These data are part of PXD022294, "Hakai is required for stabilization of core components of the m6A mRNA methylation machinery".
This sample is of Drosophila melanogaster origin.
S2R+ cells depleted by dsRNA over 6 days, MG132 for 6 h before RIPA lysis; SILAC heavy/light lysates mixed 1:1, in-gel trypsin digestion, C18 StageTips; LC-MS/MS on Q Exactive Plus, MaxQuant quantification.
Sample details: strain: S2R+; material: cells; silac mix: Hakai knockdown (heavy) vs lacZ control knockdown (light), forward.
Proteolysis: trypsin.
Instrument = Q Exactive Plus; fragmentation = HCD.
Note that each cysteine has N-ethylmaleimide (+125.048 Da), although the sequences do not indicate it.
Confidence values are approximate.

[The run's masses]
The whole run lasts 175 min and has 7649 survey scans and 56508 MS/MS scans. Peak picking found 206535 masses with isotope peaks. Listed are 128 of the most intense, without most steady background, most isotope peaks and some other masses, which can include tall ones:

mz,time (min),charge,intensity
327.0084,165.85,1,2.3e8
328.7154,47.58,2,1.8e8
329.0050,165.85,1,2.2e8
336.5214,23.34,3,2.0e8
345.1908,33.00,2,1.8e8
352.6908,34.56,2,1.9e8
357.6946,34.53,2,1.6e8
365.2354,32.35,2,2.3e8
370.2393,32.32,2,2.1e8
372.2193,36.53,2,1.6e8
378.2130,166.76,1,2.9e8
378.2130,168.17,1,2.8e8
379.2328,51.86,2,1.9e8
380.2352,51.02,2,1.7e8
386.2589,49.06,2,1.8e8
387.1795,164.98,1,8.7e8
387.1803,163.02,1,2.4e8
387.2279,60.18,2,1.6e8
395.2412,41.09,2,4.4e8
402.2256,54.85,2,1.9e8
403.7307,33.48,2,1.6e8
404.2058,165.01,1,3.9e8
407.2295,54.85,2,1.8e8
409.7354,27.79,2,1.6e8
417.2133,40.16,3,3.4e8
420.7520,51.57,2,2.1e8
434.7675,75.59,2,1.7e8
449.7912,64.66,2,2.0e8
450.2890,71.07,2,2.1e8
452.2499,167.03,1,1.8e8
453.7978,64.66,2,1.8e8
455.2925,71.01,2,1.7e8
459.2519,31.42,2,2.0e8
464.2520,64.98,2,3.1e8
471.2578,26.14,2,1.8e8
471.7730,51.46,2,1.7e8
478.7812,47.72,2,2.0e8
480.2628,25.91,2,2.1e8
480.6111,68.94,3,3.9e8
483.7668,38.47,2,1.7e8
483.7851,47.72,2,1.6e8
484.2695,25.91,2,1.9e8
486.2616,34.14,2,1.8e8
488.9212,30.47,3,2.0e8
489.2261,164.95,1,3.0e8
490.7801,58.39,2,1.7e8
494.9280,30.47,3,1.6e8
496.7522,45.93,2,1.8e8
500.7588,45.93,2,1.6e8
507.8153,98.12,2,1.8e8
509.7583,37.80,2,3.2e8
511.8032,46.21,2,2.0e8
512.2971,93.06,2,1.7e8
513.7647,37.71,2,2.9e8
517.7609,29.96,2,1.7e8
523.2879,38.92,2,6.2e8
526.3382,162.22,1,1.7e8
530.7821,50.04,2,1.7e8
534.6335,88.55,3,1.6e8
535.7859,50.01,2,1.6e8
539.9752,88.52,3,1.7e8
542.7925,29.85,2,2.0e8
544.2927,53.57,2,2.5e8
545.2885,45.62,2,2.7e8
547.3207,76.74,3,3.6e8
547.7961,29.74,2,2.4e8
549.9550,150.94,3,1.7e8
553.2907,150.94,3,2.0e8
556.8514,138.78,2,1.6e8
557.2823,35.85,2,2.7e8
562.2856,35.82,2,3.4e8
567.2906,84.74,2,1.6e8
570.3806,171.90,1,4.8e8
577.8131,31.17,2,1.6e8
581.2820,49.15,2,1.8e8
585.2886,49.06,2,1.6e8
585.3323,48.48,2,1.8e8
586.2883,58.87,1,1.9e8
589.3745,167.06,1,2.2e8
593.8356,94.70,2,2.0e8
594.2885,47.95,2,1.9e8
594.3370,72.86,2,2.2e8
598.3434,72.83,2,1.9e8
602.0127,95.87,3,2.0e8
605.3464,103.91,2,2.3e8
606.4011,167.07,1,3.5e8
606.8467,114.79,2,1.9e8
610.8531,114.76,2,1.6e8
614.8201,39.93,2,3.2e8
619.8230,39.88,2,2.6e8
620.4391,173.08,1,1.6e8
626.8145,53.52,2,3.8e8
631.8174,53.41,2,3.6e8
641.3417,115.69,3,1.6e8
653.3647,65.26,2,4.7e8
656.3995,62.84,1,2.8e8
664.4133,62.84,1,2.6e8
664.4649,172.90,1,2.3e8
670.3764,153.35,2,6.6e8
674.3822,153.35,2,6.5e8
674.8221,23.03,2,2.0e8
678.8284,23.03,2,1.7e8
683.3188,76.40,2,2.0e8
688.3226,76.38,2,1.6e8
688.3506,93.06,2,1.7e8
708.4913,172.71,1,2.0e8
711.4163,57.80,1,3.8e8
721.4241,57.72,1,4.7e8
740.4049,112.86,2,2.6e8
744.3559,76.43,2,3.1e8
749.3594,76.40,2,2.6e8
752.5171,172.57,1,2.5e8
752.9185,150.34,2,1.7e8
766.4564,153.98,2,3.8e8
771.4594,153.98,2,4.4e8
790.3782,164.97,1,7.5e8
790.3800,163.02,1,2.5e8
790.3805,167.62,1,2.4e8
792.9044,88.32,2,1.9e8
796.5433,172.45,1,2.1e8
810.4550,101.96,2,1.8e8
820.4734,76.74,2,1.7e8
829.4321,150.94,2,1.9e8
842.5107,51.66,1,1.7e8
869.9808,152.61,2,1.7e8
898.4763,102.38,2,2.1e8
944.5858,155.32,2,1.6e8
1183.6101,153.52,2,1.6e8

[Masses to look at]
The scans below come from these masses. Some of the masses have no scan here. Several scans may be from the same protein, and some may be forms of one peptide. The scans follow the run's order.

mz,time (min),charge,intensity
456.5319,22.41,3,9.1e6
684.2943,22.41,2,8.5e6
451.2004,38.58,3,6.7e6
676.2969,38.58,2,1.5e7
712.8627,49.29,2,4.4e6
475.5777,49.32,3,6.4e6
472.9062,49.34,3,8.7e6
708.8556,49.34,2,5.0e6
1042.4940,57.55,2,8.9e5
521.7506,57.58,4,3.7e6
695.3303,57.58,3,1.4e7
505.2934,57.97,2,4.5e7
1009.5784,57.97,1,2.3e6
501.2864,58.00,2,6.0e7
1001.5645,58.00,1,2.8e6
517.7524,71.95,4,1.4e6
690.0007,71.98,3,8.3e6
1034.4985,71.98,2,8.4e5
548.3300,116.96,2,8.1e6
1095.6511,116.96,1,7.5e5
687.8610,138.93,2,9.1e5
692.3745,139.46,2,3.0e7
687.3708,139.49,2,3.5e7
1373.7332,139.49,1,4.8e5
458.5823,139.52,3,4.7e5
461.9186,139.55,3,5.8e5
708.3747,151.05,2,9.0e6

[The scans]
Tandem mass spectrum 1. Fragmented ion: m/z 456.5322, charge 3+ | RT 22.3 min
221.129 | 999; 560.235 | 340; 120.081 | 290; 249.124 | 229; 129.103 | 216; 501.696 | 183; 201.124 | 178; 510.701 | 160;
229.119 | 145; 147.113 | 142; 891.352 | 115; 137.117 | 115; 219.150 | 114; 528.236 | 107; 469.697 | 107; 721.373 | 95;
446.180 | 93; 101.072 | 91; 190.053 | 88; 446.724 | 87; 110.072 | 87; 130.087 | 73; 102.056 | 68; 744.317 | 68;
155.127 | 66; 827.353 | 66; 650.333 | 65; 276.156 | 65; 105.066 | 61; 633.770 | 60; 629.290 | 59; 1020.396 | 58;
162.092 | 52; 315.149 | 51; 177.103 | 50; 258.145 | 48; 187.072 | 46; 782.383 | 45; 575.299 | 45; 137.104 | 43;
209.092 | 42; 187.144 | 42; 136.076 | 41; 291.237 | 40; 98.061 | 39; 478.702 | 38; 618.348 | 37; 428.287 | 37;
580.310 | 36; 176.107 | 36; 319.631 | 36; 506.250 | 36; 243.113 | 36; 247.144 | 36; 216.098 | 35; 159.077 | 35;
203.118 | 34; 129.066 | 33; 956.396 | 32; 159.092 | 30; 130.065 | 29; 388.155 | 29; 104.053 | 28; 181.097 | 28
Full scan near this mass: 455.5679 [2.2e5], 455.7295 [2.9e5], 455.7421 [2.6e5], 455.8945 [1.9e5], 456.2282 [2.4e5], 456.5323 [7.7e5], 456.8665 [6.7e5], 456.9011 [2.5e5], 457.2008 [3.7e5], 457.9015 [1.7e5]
Likeliest peptide: TFVEM(+15.99)DSHEEK (0.99)
Protein: Coatomer subunit delta (deltaCOP, Q9W555)
Identified fragments:
- y1, 147.113
- y2, 276.156
- y5, 629.290
- y5²⁺, 315.149
- y6, 744.317
- y7, 891.352
- y7²⁺, 446.180
- y8, 1020.396
- y8²⁺, 510.701
- y9²⁺, 560.235
- y10²⁺, 633.770
- b2, 249.124
- y1-H2O, 129.103
- y1-NH3, 130.087
- y2-H2O, 258.145
- y7-CH4SO, 827.353
- y8-CH4SO, 956.396
- y8-CH4SO²⁺, 478.702
- y8-H2O²⁺, 501.696
- y9-CH4SO²⁺, 528.236
- a2, 221.129
- int. VE-CO, 201.124
- int. FV-CO, 219.150
- int. VE, 229.119
- int. FV, 247.144
- imm. E, 102.056
- imm. M, 104.053
- imm. H, 110.072
- imm. F, 120.081

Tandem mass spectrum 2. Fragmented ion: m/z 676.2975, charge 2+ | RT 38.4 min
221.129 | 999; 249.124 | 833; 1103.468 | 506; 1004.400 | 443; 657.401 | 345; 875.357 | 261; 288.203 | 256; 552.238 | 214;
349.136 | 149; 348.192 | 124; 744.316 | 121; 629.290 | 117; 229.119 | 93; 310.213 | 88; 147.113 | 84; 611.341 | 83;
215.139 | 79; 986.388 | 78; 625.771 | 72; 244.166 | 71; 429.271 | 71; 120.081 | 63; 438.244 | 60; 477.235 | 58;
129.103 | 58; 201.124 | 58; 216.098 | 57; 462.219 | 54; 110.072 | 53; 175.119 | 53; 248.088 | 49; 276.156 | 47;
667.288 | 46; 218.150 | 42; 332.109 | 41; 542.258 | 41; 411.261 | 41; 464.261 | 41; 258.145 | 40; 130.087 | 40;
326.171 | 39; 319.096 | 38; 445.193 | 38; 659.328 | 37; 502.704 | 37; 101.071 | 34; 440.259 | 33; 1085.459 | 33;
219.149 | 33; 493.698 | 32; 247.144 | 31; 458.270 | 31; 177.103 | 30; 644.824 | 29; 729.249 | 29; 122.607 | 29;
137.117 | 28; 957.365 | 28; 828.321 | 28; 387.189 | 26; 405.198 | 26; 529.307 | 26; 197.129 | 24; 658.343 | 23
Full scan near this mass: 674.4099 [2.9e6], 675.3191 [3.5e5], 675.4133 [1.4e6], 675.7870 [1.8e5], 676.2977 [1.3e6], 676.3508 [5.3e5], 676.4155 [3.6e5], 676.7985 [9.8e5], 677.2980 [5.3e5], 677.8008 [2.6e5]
Against scan 1, the neutral mass is about 15.99 Da lighter. Recurring here: that scan's b2, y1, y2, y5 and y6. Shifted by that mass, divided by the ion's charge: that scan's y7 to 875.357, y8 to 1004.400, y8²⁺ to 502.704, y9²⁺ to 552.238, y10²⁺ to 625.771.
Likeliest peptide: TFVEMDSHEEK (0.99)
Protein: Coatomer subunit delta (deltaCOP, Q9W555)
Identified fragments:
- y1, 147.113
- y2, 276.156
- y3, 405.198
- y4, 542.258
- y5, 629.290
- y6, 744.316
- y7, 875.357
- y8, 1004.400
- y8²⁺, 502.704
- y9, 1103.468
- y9²⁺, 552.238
- y10²⁺, 625.771
- b2, 249.124
- b3, 348.192
- b4, 477.235
- y1-H2O, 129.103
- y1-NH3, 130.087
- y2-H2O, 258.145
- y3-H2O, 387.189
- y8-H2O, 986.388
- y8-H2O²⁺, 493.698
- y9-H2O, 1085.459
- a2, 221.129
- precursor-H2O²⁺, 667.288
- int. VE-CO, 201.124
- int. FV-CO, 219.149
- int. VE, 229.119
- int. FV, 247.144
- imm. H, 110.072
- imm. F, 120.081

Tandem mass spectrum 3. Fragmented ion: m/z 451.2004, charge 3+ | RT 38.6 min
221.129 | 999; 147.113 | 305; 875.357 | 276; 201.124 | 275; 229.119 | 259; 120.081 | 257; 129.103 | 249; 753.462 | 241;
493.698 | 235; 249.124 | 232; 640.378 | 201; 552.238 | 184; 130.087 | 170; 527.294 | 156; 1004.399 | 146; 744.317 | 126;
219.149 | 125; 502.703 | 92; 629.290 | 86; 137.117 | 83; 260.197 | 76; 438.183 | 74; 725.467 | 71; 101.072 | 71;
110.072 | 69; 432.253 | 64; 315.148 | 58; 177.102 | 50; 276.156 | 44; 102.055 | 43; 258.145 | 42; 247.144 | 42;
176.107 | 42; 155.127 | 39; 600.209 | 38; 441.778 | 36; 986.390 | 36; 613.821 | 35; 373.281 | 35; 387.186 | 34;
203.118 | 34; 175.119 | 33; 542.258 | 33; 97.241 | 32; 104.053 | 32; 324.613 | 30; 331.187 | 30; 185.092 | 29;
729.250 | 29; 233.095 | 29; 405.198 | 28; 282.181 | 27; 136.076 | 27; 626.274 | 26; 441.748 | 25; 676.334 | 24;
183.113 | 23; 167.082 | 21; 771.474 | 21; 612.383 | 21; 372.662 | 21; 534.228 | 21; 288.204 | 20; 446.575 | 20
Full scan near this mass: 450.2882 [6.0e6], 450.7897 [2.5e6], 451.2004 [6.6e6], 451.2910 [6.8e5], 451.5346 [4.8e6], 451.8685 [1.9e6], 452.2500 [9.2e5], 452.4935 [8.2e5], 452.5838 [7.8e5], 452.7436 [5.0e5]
Same neutral mass as scan 2, in a different charge state and at about the same time. Recurring here: that scan's y3, y4, y5, y6, y7, y8, y8²⁺ and y9²⁺.
Likeliest peptide: TFVEMDSHEEK (0.99)
Protein: Coatomer subunit delta (deltaCOP, Q9W555)
Identified fragments:
- y1, 147.113
- y2, 276.156
- y3, 405.198
- y4, 542.258
- y5, 629.290
- y5²⁺, 315.148
- y6, 744.317
- y6²⁺, 372.662
- y7, 875.357
- y7²⁺, 438.183
- y8, 1004.399
- y8²⁺, 502.703
- y9²⁺, 552.238
- b2, 249.124
- y1-H2O, 129.103
- y1-NH3, 130.087
- y2-H2O, 258.145
- y3-H2O, 387.186
- y8-H2O, 986.390
- y8-H2O²⁺, 493.698
- a2, 221.129
- int. VE-CO, 201.124
- int. FV-CO, 219.149
- int. VE, 229.119
- int. FV, 247.144
- imm. E, 102.055
- imm. M, 104.053
- imm. H, 110.072
- imm. F, 120.081

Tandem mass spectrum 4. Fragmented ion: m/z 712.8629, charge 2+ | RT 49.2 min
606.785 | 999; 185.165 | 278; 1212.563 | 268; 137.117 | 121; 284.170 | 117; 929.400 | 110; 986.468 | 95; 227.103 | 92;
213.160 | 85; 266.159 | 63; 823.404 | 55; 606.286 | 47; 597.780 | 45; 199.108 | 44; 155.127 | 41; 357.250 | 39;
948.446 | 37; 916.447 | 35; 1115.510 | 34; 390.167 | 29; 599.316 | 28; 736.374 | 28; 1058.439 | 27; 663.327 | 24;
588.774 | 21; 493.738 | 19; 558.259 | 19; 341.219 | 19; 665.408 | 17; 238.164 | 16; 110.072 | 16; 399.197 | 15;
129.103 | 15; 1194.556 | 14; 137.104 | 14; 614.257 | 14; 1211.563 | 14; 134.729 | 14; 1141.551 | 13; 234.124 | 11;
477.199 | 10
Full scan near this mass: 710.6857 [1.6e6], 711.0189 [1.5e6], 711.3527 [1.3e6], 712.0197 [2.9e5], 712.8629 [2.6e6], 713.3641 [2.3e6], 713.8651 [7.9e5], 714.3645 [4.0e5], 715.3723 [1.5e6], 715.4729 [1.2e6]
Likeliest peptide: VIPEYSHSLDEK(+8.01) (0.99)
Protein: Coatomer subunit delta (deltaCOP, Q9W555)
Identified fragments:
- y1, 155.127
- y2, 284.170
- y3, 399.197
- y5, 599.316
- y6, 736.374
- y7, 823.404
- y8, 986.468
- y8²⁺, 493.738
- y9, 1115.510
- y9²⁺, 558.259
- y10, 1212.563
- y10²⁺, 606.785
- y11²⁺, 663.327
- b2, 213.160
- b10, 1141.551
- y1-H2O, 137.117
- y2-H2O, 266.159
- y10-H2O, 1194.556
- y10-H2O²⁺, 597.780
- a2, 185.165
- int. PE-CO, 199.108
- int. PE, 227.103
- int. PEY, 390.167
- int. PEYS, 477.199
- int. PEYSH, 614.257
- imm. H, 110.072

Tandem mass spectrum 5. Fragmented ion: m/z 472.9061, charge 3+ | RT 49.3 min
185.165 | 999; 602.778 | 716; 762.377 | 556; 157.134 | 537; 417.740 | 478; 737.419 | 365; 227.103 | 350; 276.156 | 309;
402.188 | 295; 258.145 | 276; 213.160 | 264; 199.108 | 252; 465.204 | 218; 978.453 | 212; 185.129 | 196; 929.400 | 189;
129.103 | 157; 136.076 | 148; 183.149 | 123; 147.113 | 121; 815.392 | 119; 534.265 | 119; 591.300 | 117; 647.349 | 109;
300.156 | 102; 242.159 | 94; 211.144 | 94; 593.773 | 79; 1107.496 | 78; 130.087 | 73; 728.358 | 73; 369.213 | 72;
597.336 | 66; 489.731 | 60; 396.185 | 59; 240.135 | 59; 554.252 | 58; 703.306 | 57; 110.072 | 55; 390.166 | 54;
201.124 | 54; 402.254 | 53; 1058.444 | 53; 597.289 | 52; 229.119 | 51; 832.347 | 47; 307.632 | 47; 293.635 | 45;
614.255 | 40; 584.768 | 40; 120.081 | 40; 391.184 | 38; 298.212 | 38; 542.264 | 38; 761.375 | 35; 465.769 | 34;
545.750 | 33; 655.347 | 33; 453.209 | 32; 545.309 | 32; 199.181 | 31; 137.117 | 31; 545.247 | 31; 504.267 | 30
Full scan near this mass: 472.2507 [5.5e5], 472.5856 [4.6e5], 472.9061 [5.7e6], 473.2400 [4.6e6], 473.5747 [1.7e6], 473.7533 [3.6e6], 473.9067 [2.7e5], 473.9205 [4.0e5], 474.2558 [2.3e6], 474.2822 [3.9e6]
Relative to scan 4, the neutral mass is about 8.01 Da lighter. Shared peaks include scan 4's b2. Moved by the same mass: that scan's y1 to 147.113, y2 to 276.156, y3 to 391.184, y5 to 591.300, y6 to 728.358.
Likeliest peptide: VIPEYSHSLDEK (0.99)
Protein: Coatomer subunit delta (deltaCOP, Q9W555)
Identified fragments:
- y1, 147.113
- y2, 276.156
- y3, 391.184
- y4, 504.267
- y5, 591.300
- y6, 728.358
- y7, 815.392
- y8, 978.453
- y8²⁺, 489.731
- y9, 1107.496
- y9²⁺, 554.252
- y10²⁺, 602.778
- y10³⁺, 402.188
- b2, 213.160
- y1-H2O, 129.103
- y1-NH3, 130.087
- y2-H2O, 258.145
- y9-H2O²⁺, 545.247
- y10-H2O²⁺, 593.773
- a2, 185.165
- int. IP-CO, 183.149
- int. PE-CO, 199.108
- int. SL, 201.124
- int. IP, 211.144
- int. PE, 227.103
- int. LD, 229.119
- int. PEY, 390.166
- int. HSLD, 453.209
- int. PEYSH, 614.255
- imm. H, 110.072
- imm. Y, 136.076
- y9-H2O²⁺ iso1, 545.750

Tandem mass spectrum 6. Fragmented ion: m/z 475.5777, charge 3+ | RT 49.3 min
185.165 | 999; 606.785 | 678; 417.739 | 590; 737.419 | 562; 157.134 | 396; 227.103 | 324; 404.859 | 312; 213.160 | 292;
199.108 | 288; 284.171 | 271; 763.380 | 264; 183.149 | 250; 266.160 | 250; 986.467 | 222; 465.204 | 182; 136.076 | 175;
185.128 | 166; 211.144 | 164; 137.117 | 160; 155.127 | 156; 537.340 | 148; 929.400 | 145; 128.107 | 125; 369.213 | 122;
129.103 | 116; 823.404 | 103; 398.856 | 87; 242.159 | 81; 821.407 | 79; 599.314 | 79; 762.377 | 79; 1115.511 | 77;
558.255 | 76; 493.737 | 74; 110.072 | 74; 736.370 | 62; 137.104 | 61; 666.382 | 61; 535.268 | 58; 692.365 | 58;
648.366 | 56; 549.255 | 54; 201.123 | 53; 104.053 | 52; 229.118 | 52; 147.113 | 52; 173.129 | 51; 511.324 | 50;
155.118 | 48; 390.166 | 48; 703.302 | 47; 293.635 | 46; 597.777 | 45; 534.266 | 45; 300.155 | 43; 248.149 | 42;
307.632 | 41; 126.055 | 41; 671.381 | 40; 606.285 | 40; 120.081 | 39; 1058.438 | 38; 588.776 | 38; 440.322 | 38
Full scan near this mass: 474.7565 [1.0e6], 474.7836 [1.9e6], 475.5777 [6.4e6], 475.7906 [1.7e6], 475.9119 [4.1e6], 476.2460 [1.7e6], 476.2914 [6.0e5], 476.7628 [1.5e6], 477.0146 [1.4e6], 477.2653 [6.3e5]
Same neutral mass as scan 4, in a different charge state and at about the same time. The peaks in common include scan 4's y5, y6, y7, y8, y8²⁺, y9, y9²⁺ and y10²⁺.
Likeliest peptide: VIPEYSHSLDEK(+8.01) (0.99)
Protein: Coatomer subunit delta (deltaCOP, Q9W555)
Identified fragments:
- y1, 155.127
- y2, 284.171
- y5, 599.314
- y6, 736.370
- y7, 823.404
- y8, 986.467
- y8²⁺, 493.737
- y9, 1115.511
- y9²⁺, 558.255
- y10²⁺, 606.785
- y10³⁺, 404.859
- b2, 213.160
- y1-H2O, 137.117
- y2-H2O, 266.160
- y9-H2O²⁺, 549.255
- y10-H2O²⁺, 597.777
- a2, 185.165
- int. PEY, 390.166
- imm. H, 110.072
- imm. Y, 136.076

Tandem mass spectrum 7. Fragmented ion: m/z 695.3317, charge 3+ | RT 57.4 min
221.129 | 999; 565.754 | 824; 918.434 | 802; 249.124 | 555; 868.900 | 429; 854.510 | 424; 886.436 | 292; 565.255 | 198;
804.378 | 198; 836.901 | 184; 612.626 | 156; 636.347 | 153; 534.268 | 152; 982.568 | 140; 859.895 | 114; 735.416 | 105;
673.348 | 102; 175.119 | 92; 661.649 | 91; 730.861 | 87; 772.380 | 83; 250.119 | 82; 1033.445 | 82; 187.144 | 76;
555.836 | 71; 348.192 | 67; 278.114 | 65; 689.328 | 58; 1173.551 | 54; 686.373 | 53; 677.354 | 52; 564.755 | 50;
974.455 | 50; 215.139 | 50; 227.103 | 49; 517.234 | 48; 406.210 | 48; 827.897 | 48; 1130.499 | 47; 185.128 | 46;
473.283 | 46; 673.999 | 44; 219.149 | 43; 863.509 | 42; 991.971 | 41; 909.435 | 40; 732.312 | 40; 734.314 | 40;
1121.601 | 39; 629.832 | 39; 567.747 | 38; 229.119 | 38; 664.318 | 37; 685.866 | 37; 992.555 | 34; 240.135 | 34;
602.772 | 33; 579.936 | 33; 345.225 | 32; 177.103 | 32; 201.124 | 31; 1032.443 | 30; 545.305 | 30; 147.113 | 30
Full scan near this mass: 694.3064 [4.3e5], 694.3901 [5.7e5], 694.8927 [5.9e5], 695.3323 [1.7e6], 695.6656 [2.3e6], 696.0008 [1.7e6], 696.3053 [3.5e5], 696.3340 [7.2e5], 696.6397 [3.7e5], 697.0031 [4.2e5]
Compared with scan 1, the neutral mass is about 716.40 Da heavier. Shared peaks include that scan's b2. Shifted by that mass, divided by the ion's charge: that scan's y1 to 863.509 (y7 here), y2 to 992.555 (y8 here), y5²⁺ to 673.348 (y11²⁺ here), y7²⁺ to 804.378 (y13²⁺ here), y8²⁺ to 868.900 (y14²⁺ here).
Likeliest peptide: TFVEM(+15.99)DSHEEKVYQAVR (0.99)
Protein: Coatomer subunit delta (deltaCOP, Q9W555)
Identified fragments:
- y1, 175.119
- y3, 345.225
- y4, 473.283
- y5, 636.347
- y6, 735.416
- y7, 863.509
- y8, 992.555
- y9, 1121.601
- y10²⁺, 629.832
- y11²⁺, 673.348
- y12²⁺, 730.861
- y13²⁺, 804.378
- y14²⁺, 868.900
- y15²⁺, 918.434
- y15³⁺, 612.626
- y16²⁺, 991.971
- y16³⁺, 661.649
- b2, 249.124
- b3, 348.192
- y13-CH4SO²⁺, 772.380
- y14-CH4SO²⁺, 836.901
- y14-H2O²⁺, 859.895
- y15-CH4SO²⁺, 886.436
- y15-H2O²⁺, 909.435
- a2, 221.129
- precursor-CH4SO³⁺, 673.999
- precursor-H2O³⁺, 689.328
- int. VE-CO, 201.124
- int. VE, 229.119

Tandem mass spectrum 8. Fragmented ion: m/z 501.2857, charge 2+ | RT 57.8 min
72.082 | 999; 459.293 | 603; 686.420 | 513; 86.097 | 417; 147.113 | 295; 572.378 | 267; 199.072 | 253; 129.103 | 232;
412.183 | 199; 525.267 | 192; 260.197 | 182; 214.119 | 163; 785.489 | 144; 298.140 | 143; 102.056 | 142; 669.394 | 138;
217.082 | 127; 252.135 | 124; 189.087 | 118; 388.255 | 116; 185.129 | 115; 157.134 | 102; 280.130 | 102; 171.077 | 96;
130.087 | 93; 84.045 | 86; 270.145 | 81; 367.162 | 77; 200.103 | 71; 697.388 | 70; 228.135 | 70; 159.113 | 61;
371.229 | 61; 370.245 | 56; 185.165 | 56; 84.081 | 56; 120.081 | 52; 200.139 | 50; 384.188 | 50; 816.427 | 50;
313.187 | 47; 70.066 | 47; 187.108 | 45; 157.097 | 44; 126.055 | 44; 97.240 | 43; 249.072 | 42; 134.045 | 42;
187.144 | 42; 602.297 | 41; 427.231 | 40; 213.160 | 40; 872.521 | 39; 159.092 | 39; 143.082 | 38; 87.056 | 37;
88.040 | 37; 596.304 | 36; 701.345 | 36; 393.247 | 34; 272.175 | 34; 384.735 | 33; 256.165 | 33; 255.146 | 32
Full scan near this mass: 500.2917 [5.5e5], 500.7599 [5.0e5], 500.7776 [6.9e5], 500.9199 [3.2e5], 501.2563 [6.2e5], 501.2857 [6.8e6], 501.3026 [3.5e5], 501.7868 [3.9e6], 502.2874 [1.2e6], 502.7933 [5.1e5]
Likeliest peptide: ESVNLAQIK (0.99)
Protein: Coatomer subunit delta (deltaCOP, Q9W555)
Identified fragments:
- y1, 147.113
- y2, 260.197
- y3, 388.255
- y4, 459.293
- y5, 572.378
- y6, 686.420
- y7, 785.489
- y7²⁺, 393.247
- y8, 872.521
- b2, 217.082
- y1-H2O, 129.103
- y1-NH3, 130.087
- y3-H2O, 370.245
- y3-NH3, 371.229
- y6-NH3, 669.394
- y7-NH3²⁺, 384.735
- b2-H2O, 199.072
- b3-H2O, 298.140
- b4-H2O, 412.183
- b5-H2O, 525.267
- b6-H2O, 596.304
- a1, 102.056
- a2, 189.087
- int. LA-CO, 157.134
- int. SV-CO, 159.113
- int. LA, 185.129
- int. SV, 187.108
- int. AQ, 200.103
- int. NL-CO, 200.139
- int. VN, 214.119
- int. NL, 228.135
- int. LAQ, 313.187
- int. NLAQ, 427.231
- imm. V, 72.082
- imm. E-H2O, 84.045
- imm. K-NH3, 84.081
- imm. L/I, 86.097
- imm. N, 87.056

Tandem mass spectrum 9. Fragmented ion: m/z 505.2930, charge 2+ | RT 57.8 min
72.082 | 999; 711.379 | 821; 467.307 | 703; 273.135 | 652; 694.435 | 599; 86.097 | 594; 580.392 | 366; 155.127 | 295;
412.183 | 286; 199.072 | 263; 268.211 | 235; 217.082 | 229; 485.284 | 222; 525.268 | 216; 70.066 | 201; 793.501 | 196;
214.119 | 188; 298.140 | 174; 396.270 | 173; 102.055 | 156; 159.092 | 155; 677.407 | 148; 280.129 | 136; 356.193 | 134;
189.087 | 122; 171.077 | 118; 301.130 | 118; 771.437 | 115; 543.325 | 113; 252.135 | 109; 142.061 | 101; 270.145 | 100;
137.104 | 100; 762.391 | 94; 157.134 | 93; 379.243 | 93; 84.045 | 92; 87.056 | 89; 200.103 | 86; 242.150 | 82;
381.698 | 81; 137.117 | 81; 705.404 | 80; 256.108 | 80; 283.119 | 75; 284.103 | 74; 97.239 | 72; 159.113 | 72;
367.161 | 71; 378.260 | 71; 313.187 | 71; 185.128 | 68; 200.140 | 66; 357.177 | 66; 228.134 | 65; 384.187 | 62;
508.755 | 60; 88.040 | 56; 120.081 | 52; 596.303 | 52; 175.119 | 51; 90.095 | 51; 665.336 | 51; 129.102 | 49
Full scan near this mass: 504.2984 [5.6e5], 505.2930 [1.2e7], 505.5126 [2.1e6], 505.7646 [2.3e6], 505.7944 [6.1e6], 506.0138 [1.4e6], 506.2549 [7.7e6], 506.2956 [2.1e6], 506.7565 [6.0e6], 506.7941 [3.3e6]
Compared with scan 8, this peptide measures about 8.01 Da heavier. Recurring here: that scan's b2. Shifted by that mass: that scan's y1 to 155.127, y2 to 268.211, y3 to 396.270, y4 to 467.307, y5 to 580.392.
Likeliest peptide: ESVNLAQIK(+8.01) (0.99)
Protein: Coatomer subunit delta (deltaCOP, Q9W555)
Identified fragments:
- y1, 155.127
- y2, 268.211
- y3, 396.270
- y4, 467.307
- y5, 580.392
- y6, 694.435
- y7, 793.501
- b2, 217.082
- y1-H2O, 137.117
- y3-H2O, 378.260
- y3-NH3, 379.243
- y6-NH3, 677.407
- b2-H2O, 199.072
- b3-H2O, 298.140
- b4-H2O, 412.183
- b5-H2O, 525.268
- b6-H2O, 596.303
- a1, 102.055
- a2, 189.087
- int. LA-CO, 157.134
- int. LA, 185.128
- int. AQ, 200.103
- int. NL-CO, 200.140
- int. VN, 214.119
- int. NL, 228.134
- int. QI, 242.150
- int. LAQ, 313.187
- imm. V, 72.082
- imm. E-H2O, 84.045
- imm. L/I, 86.097
- imm. N, 87.056

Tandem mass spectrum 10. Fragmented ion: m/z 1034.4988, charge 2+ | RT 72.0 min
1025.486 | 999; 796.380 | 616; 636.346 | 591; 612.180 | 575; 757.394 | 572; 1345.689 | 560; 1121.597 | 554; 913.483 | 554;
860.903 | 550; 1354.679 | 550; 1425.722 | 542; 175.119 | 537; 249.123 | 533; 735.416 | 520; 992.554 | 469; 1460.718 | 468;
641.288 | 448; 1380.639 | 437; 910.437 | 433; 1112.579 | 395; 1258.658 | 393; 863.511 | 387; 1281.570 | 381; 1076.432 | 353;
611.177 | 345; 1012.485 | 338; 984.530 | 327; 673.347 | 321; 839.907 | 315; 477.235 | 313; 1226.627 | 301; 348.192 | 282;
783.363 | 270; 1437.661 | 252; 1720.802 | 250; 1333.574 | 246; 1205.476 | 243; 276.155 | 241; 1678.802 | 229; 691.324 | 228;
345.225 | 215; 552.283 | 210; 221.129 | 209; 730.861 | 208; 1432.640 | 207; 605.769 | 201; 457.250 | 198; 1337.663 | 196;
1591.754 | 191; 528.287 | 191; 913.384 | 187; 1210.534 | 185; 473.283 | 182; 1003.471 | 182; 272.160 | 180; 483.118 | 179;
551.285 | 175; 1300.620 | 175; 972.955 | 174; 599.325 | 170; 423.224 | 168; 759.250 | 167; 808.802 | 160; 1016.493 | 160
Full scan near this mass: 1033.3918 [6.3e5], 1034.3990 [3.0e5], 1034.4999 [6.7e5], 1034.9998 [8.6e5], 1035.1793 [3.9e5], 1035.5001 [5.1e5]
Relative to scan 7, the neutral mass is about 15.99 Da lighter. The peaks in common include scan 7's y4, y5, y6, y7, y8, y9, y11²⁺ and y12²⁺. Moved by the same mass, divided by the ion's charge: scan 7's y13²⁺ to 796.380, y14²⁺ to 860.903, y15²⁺ to 910.437.
Likeliest peptide: TFVEMDSHEEKVYQAVR (0.99)
Protein: Coatomer subunit delta (deltaCOP, Q9W555)
Identified fragments:
- y1, 175.119
- y3, 345.225
- y4, 473.283
- y5, 636.346
- y6, 735.416
- y7, 863.511
- y8, 992.554
- y9, 1121.597
- y10, 1258.658
- y11, 1345.689
- y11²⁺, 673.347
- y12, 1460.718
- y12²⁺, 730.861
- y13, 1591.754
- y13²⁺, 796.380
- y14, 1720.802
- y14²⁺, 860.903
- y15²⁺, 910.437
- b2, 249.123
- b3, 348.192
- b4, 477.235
- b9, 1076.432
- b10, 1205.476
- b11, 1333.574
- b12, 1432.640
- a2, 221.129
- precursor-H2O²⁺, 1025.486

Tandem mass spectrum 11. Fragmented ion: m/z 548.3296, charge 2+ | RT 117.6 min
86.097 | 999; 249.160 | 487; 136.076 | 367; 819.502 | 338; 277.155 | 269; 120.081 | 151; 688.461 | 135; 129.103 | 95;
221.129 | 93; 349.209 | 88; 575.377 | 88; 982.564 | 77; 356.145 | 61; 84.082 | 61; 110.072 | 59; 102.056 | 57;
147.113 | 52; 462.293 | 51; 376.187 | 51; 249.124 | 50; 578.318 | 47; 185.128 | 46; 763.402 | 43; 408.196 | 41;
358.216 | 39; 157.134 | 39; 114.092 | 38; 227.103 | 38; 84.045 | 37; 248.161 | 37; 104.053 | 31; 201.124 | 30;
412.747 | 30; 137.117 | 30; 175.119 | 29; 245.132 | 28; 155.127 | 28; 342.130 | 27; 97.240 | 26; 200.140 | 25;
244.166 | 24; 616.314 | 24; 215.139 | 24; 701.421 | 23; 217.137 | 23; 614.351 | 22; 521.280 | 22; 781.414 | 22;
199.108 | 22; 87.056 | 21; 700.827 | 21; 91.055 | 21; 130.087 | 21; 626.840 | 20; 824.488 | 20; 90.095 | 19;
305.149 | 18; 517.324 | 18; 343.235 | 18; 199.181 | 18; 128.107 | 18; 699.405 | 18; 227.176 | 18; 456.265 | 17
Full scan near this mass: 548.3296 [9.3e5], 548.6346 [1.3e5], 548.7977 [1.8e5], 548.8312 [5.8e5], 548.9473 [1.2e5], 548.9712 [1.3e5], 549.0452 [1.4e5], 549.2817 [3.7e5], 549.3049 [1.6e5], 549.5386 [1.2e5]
Likeliest peptide: LYMLLITTK (0.99)
Protein: Coatomer subunit delta (deltaCOP, Q9W555)
Identified fragments:
- y1, 147.113
- y2, 248.161
- y3, 349.209
- y4, 462.293
- y5, 575.377
- y6, 688.461
- y7, 819.502
- y8, 982.564
- b2, 277.155
- b3, 408.196
- b4, 521.280
- y1-H2O, 129.103
- y1-NH3, 130.087
- a2, 249.160
- int. LL-CO, 199.181
- int. IT, 215.139
- int. ML-CO, 217.137
- int. LL, 227.176
- int. ML, 245.132
- int. MLL, 358.216
- imm. K-NH3, 84.082
- imm. L/I, 86.097
- imm. M, 104.053
- imm. Y, 136.076

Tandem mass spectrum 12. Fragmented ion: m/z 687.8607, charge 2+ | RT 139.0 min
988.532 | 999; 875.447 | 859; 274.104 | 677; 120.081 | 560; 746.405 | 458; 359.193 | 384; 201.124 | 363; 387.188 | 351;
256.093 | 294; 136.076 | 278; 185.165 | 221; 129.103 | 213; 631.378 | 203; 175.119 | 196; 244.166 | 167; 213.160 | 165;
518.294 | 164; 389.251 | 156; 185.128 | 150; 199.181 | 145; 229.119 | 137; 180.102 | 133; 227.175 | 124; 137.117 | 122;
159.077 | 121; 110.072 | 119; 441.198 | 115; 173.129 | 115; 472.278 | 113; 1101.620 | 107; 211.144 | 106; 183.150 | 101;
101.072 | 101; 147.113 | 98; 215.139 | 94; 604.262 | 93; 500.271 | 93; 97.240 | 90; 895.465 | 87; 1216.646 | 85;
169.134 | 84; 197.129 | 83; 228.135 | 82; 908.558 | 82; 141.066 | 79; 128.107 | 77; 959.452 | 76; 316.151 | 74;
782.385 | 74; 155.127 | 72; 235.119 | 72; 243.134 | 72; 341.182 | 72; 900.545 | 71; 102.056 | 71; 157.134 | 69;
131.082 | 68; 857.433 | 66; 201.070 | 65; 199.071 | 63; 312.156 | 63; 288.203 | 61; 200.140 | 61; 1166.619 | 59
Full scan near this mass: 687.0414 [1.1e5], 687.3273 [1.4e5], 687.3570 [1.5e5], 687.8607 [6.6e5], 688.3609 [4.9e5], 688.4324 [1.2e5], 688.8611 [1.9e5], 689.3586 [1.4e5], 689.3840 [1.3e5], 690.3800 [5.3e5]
Likeliest peptide: ASN(+0.98)ILEDLETLR (0.99)
Protein: Coatomer subunit delta (deltaCOP, Q9W555)
Identified fragments:
- y1, 175.119
- y2, 288.203
- y3, 389.251
- y4, 518.294
- y5, 631.378
- y6, 746.405
- y7, 875.447
- y8, 988.532
- y9, 1101.620
- y10, 1216.646
- b2, 159.077
- b3, 274.104
- b4, 387.188
- b5, 500.271
- b8, 857.433
- b2-H2O, 141.066
- b3-H2O, 256.093
- a2, 131.082
- a4, 359.193
- a5, 472.278
- int. TL-H2O, 197.129
- int. IL-CO, 199.181
- int. N(+0.98)I-CO, 201.124
- int. TL, 215.139
- int. IL, 227.175
- int. N(+0.98)I, 229.119
- int. LE, 243.134
- int. SN(+0.98)I, 316.151
- imm. E, 102.056

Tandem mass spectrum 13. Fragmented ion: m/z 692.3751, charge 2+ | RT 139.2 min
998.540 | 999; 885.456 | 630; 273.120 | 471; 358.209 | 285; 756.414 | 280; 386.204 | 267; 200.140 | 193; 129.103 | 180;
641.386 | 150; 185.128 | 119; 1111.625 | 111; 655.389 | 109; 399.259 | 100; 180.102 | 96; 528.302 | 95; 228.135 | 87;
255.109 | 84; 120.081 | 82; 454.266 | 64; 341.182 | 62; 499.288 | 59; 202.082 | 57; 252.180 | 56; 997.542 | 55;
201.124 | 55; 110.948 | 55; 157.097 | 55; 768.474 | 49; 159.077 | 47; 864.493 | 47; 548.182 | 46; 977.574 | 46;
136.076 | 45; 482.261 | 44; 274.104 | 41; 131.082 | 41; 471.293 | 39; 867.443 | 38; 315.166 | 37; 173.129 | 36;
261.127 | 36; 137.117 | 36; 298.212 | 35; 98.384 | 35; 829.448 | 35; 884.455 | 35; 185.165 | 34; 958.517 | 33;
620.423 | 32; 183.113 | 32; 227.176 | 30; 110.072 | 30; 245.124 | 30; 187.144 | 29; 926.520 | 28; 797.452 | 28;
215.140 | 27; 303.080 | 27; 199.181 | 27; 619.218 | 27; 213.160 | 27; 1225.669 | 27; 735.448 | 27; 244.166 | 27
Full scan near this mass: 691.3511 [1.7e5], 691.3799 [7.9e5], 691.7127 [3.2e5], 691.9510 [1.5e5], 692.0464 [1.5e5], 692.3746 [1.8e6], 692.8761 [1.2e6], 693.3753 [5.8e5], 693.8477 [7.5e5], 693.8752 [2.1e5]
Likeliest peptide: ASNILEDLETLR(+10.01) (0.99)
Protein: Coatomer subunit delta (deltaCOP, Q9W555)
Identified fragments:
- y1, 185.128
- y2, 298.212
- y3, 399.259
- y4, 528.302
- y5, 641.386
- y6, 756.414
- y7, 885.456
- y8, 998.540
- y9, 1111.625
- y10, 1225.669
- b2, 159.077
- b3, 273.120
- b4, 386.204
- b5, 499.288
- y7-H2O, 867.443
- b3-H2O, 255.109
- b5-NH3, 482.261
- a2, 131.082
- a3, 245.124
- a4, 358.209
- a5, 471.293
- int. TL-CO, 187.144
- int. IL-CO, 199.181
- int. NI-CO, 200.140
- int. SN, 202.082
- int. TL, 215.140
- int. IL, 227.176
- int. NI, 228.135
- int. SNI, 315.166

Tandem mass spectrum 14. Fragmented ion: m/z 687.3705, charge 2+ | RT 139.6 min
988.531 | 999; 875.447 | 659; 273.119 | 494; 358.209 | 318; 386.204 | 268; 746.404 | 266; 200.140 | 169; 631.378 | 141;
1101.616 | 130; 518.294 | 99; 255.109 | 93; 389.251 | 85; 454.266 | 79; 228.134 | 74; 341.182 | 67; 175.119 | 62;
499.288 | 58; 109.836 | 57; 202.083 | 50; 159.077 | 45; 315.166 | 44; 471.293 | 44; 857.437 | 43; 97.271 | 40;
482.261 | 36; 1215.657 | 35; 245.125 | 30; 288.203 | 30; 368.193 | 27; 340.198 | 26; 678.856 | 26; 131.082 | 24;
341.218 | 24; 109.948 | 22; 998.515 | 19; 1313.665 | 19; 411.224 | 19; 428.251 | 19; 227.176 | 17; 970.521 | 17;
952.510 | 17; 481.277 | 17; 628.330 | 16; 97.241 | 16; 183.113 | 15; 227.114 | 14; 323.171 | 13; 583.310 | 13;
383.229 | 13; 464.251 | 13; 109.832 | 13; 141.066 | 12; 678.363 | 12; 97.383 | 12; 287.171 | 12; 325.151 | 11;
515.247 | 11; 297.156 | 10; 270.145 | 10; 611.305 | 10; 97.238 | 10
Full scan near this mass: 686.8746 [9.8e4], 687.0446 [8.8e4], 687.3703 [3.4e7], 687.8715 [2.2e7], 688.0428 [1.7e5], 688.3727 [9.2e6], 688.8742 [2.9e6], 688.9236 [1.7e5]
Relative to scan 12, the neutral mass is about 0.98 Da lighter. Recurring here: that scan's y2, y3, y4, y5, y6, y7, y8 and y9. Shifted by that mass: that scan's b3 to 273.119, b4 to 386.204, b5 to 499.288, y10 to 1215.657.
Likeliest peptide: ASNILEDLETLR (0.99)
Protein: Coatomer subunit delta (deltaCOP, Q9W555)
Identified fragments:
- y1, 175.119
- y2, 288.203
- y3, 389.251
- y4, 518.294
- y5, 631.378
- y6, 746.404
- y7, 875.447
- y8, 988.531
- y9, 1101.616
- y10, 1215.657
- b2, 159.077
- b3, 273.119
- b4, 386.204
- b5, 499.288
- b6, 628.330
- y7-H2O, 857.437
- y8-H2O, 970.521
- b2-H2O, 141.066
- b3-H2O, 255.109
- b4-H2O, 368.193
- b5-H2O, 481.277
- b5-NH3, 482.261
- b6-NH3, 611.305
- a2, 131.082
- a3, 245.125
- a4, 358.209
- a5, 471.293
- precursor-H2O²⁺, 678.363
- precursor-NH3²⁺, 678.856
- int. NI-CO, 200.140
- int. SN, 202.083
- int. IL, 227.176
- int. NI, 228.134
- int. SNI-H2O, 297.156
- int. SNI, 315.166
- int. NIL, 341.218
- int. SNIL, 428.251

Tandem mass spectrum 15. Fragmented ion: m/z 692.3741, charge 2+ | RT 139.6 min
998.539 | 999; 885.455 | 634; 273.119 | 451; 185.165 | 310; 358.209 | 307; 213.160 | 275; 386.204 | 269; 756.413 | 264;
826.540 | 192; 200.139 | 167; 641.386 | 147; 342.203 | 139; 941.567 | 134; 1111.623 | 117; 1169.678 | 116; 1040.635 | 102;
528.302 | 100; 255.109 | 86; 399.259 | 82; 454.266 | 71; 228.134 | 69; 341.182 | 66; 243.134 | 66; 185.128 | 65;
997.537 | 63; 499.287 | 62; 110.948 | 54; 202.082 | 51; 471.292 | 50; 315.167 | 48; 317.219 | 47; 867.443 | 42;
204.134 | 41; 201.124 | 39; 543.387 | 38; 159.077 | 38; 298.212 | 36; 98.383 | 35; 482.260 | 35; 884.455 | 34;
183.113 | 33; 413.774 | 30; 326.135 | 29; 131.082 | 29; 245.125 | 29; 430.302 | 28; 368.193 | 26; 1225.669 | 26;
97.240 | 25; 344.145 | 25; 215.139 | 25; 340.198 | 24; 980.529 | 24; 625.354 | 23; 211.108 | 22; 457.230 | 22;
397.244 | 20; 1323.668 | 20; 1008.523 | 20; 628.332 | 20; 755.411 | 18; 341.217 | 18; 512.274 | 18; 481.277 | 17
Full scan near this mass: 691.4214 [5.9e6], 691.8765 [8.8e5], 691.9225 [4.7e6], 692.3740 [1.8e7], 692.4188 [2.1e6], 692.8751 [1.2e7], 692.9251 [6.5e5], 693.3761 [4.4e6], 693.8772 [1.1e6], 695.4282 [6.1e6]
The same precursor as scan 13 and at about the same time. The peaks in common include that scan's y3, y4, y5, y6, y7, y8, y9 and y10.
Likeliest peptide: ASNILEDLETLR(+10.01) (0.99)
Protein: Coatomer subunit delta (deltaCOP, Q9W555)
Identified fragments:
- y1, 185.128
- y2, 298.212
- y3, 399.259
- y4, 528.302
- y5, 641.386
- y6, 756.413
- y7, 885.455
- y8, 998.539
- y9, 1111.623
- y10, 1225.669
- b2, 159.077
- b3, 273.119
- b4, 386.204
- b5, 499.287
- b6, 628.332
- y7-H2O, 867.443
- y8-H2O, 980.529
- b3-H2O, 255.109
- b4-H2O, 368.193
- b5-H2O, 481.277
- b5-NH3, 482.260
- a2, 131.082
- a3, 245.125
- a4, 358.209
- a5, 471.292
- int. NI-CO, 200.139
- int. SN, 202.082
- int. TL, 215.139
- int. NI, 228.134
- int. LE, 243.134
- int. SNI, 315.167
- int. NIL, 341.217

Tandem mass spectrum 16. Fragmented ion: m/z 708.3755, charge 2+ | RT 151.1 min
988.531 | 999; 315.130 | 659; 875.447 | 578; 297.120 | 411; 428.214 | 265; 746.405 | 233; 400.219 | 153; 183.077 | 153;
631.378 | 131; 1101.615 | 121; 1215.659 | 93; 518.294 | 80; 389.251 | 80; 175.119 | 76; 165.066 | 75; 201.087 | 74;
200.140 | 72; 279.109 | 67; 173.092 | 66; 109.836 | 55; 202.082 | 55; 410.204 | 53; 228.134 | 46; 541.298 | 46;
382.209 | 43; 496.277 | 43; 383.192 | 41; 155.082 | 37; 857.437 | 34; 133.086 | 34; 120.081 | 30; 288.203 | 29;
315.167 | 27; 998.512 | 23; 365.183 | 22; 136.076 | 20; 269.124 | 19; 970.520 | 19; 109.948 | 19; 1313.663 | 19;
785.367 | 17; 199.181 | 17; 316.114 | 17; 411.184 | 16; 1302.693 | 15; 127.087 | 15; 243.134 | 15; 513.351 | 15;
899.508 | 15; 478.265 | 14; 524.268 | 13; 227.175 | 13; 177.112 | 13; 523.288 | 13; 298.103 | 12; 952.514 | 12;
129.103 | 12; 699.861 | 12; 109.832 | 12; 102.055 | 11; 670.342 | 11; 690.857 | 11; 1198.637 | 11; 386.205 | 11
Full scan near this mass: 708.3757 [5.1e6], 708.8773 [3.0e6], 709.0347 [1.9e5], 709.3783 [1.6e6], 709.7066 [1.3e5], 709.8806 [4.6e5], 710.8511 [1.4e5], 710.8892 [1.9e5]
Against scan 14, this peptide measures about 42.01 Da heavier. Recurring here: that scan's y3, y4, y5, y6, y7, y8, y9 and y10. Shifted by that mass: scan 14's b2 to 201.087, b3 to 315.130, b4 to 428.214, b5 to 541.298, b6 to 670.342.
Likeliest peptide: (+42.01)-ASNILEDLETLR (0.70); or something else (0.30)
Protein: Coatomer subunit delta (deltaCOP, Q9W555), if the peptide is right
Identified fragments:
- y1, 175.119
- y2, 288.203
- y3, 389.251
- y4, 518.294
- y5, 631.378
- y6, 746.405
- y7, 875.447
- y8, 988.531
- y9, 1101.615
- y10, 1215.659
- y11, 1302.693
- b2, 201.087
- b3, 315.130
- b4, 428.214
- b5, 541.298
- b6, 670.342
- b7, 785.367
- y7-H2O, 857.437
- y8-H2O, 970.520
- y10-NH3, 1198.637
- b2-H2O, 183.077
- b3-H2O, 297.120
- b3-NH3, 298.103
- b4-H2O, 410.204
- b4-NH3, 411.184
- b5-H2O, 523.288
- b5-NH3, 524.268
- a2, 173.092
- a4, 400.219
- precursor-NH3²⁺, 699.861
- int. IL-CO, 199.181
- int. NI-CO, 200.140
- int. SN, 202.082
- int. IL, 227.175
- int. NI, 228.134
- int. LE, 243.134
- int. SNI, 315.167
- imm. E, 102.055

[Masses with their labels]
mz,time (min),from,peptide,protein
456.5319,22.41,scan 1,TFVEM(+15.99)DSHEEK,deltaCOP
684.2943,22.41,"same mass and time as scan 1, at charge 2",TFVEM(+15.99)DSHEEK,deltaCOP
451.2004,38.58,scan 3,TFVEMDSHEEK,deltaCOP
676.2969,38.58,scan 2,TFVEMDSHEEK,deltaCOP
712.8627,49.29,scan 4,VIPEYSHSLDEK(+8.01),deltaCOP
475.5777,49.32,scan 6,VIPEYSHSLDEK(+8.01),deltaCOP
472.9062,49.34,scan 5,VIPEYSHSLDEK,deltaCOP
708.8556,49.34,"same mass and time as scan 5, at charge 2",VIPEYSHSLDEK,deltaCOP
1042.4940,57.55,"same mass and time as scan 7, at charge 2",TFVEM(+15.99)DSHEEKVYQAVR,deltaCOP
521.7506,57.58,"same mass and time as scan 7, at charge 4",TFVEM(+15.99)DSHEEKVYQAVR,deltaCOP
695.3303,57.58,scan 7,TFVEM(+15.99)DSHEEKVYQAVR,deltaCOP
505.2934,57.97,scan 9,ESVNLAQIK(+8.01),deltaCOP
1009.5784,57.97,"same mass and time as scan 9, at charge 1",ESVNLAQIK(+8.01),deltaCOP
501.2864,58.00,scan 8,ESVNLAQIK,deltaCOP
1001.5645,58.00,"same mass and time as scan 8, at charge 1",ESVNLAQIK,deltaCOP
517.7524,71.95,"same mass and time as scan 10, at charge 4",TFVEMDSHEEKVYQAVR,deltaCOP
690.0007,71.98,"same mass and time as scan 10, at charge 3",TFVEMDSHEEKVYQAVR,deltaCOP
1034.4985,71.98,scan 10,TFVEMDSHEEKVYQAVR,deltaCOP
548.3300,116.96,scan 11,LYMLLITTK,deltaCOP
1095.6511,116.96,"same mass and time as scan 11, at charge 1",LYMLLITTK,deltaCOP
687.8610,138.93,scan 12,ASN(+0.98)ILEDLETLR,deltaCOP
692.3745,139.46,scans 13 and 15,ASNILEDLETLR(+10.01),deltaCOP
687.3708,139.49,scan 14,ASNILEDLETLR,deltaCOP
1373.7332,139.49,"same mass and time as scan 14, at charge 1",ASNILEDLETLR,deltaCOP
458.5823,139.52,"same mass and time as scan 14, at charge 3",ASNILEDLETLR,deltaCOP
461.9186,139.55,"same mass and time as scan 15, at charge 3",ASNILEDLETLR(+10.01),deltaCOP
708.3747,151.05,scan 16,(+42.01)-ASNILEDLETLR (uncertain),"deltaCOP, if the peptide is right"

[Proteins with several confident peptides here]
- Scans 1, 2, 3, 4, 5, 6, 7, 8, 9, 10, 11, 12, 13, 14 and 15: 6 peptides of Coatomer subunit delta (deltaCOP, Q9W555). These scans cover residues 64-84, 89-100 and 123-148 of its 532 residues. Scan 16 may belong here too.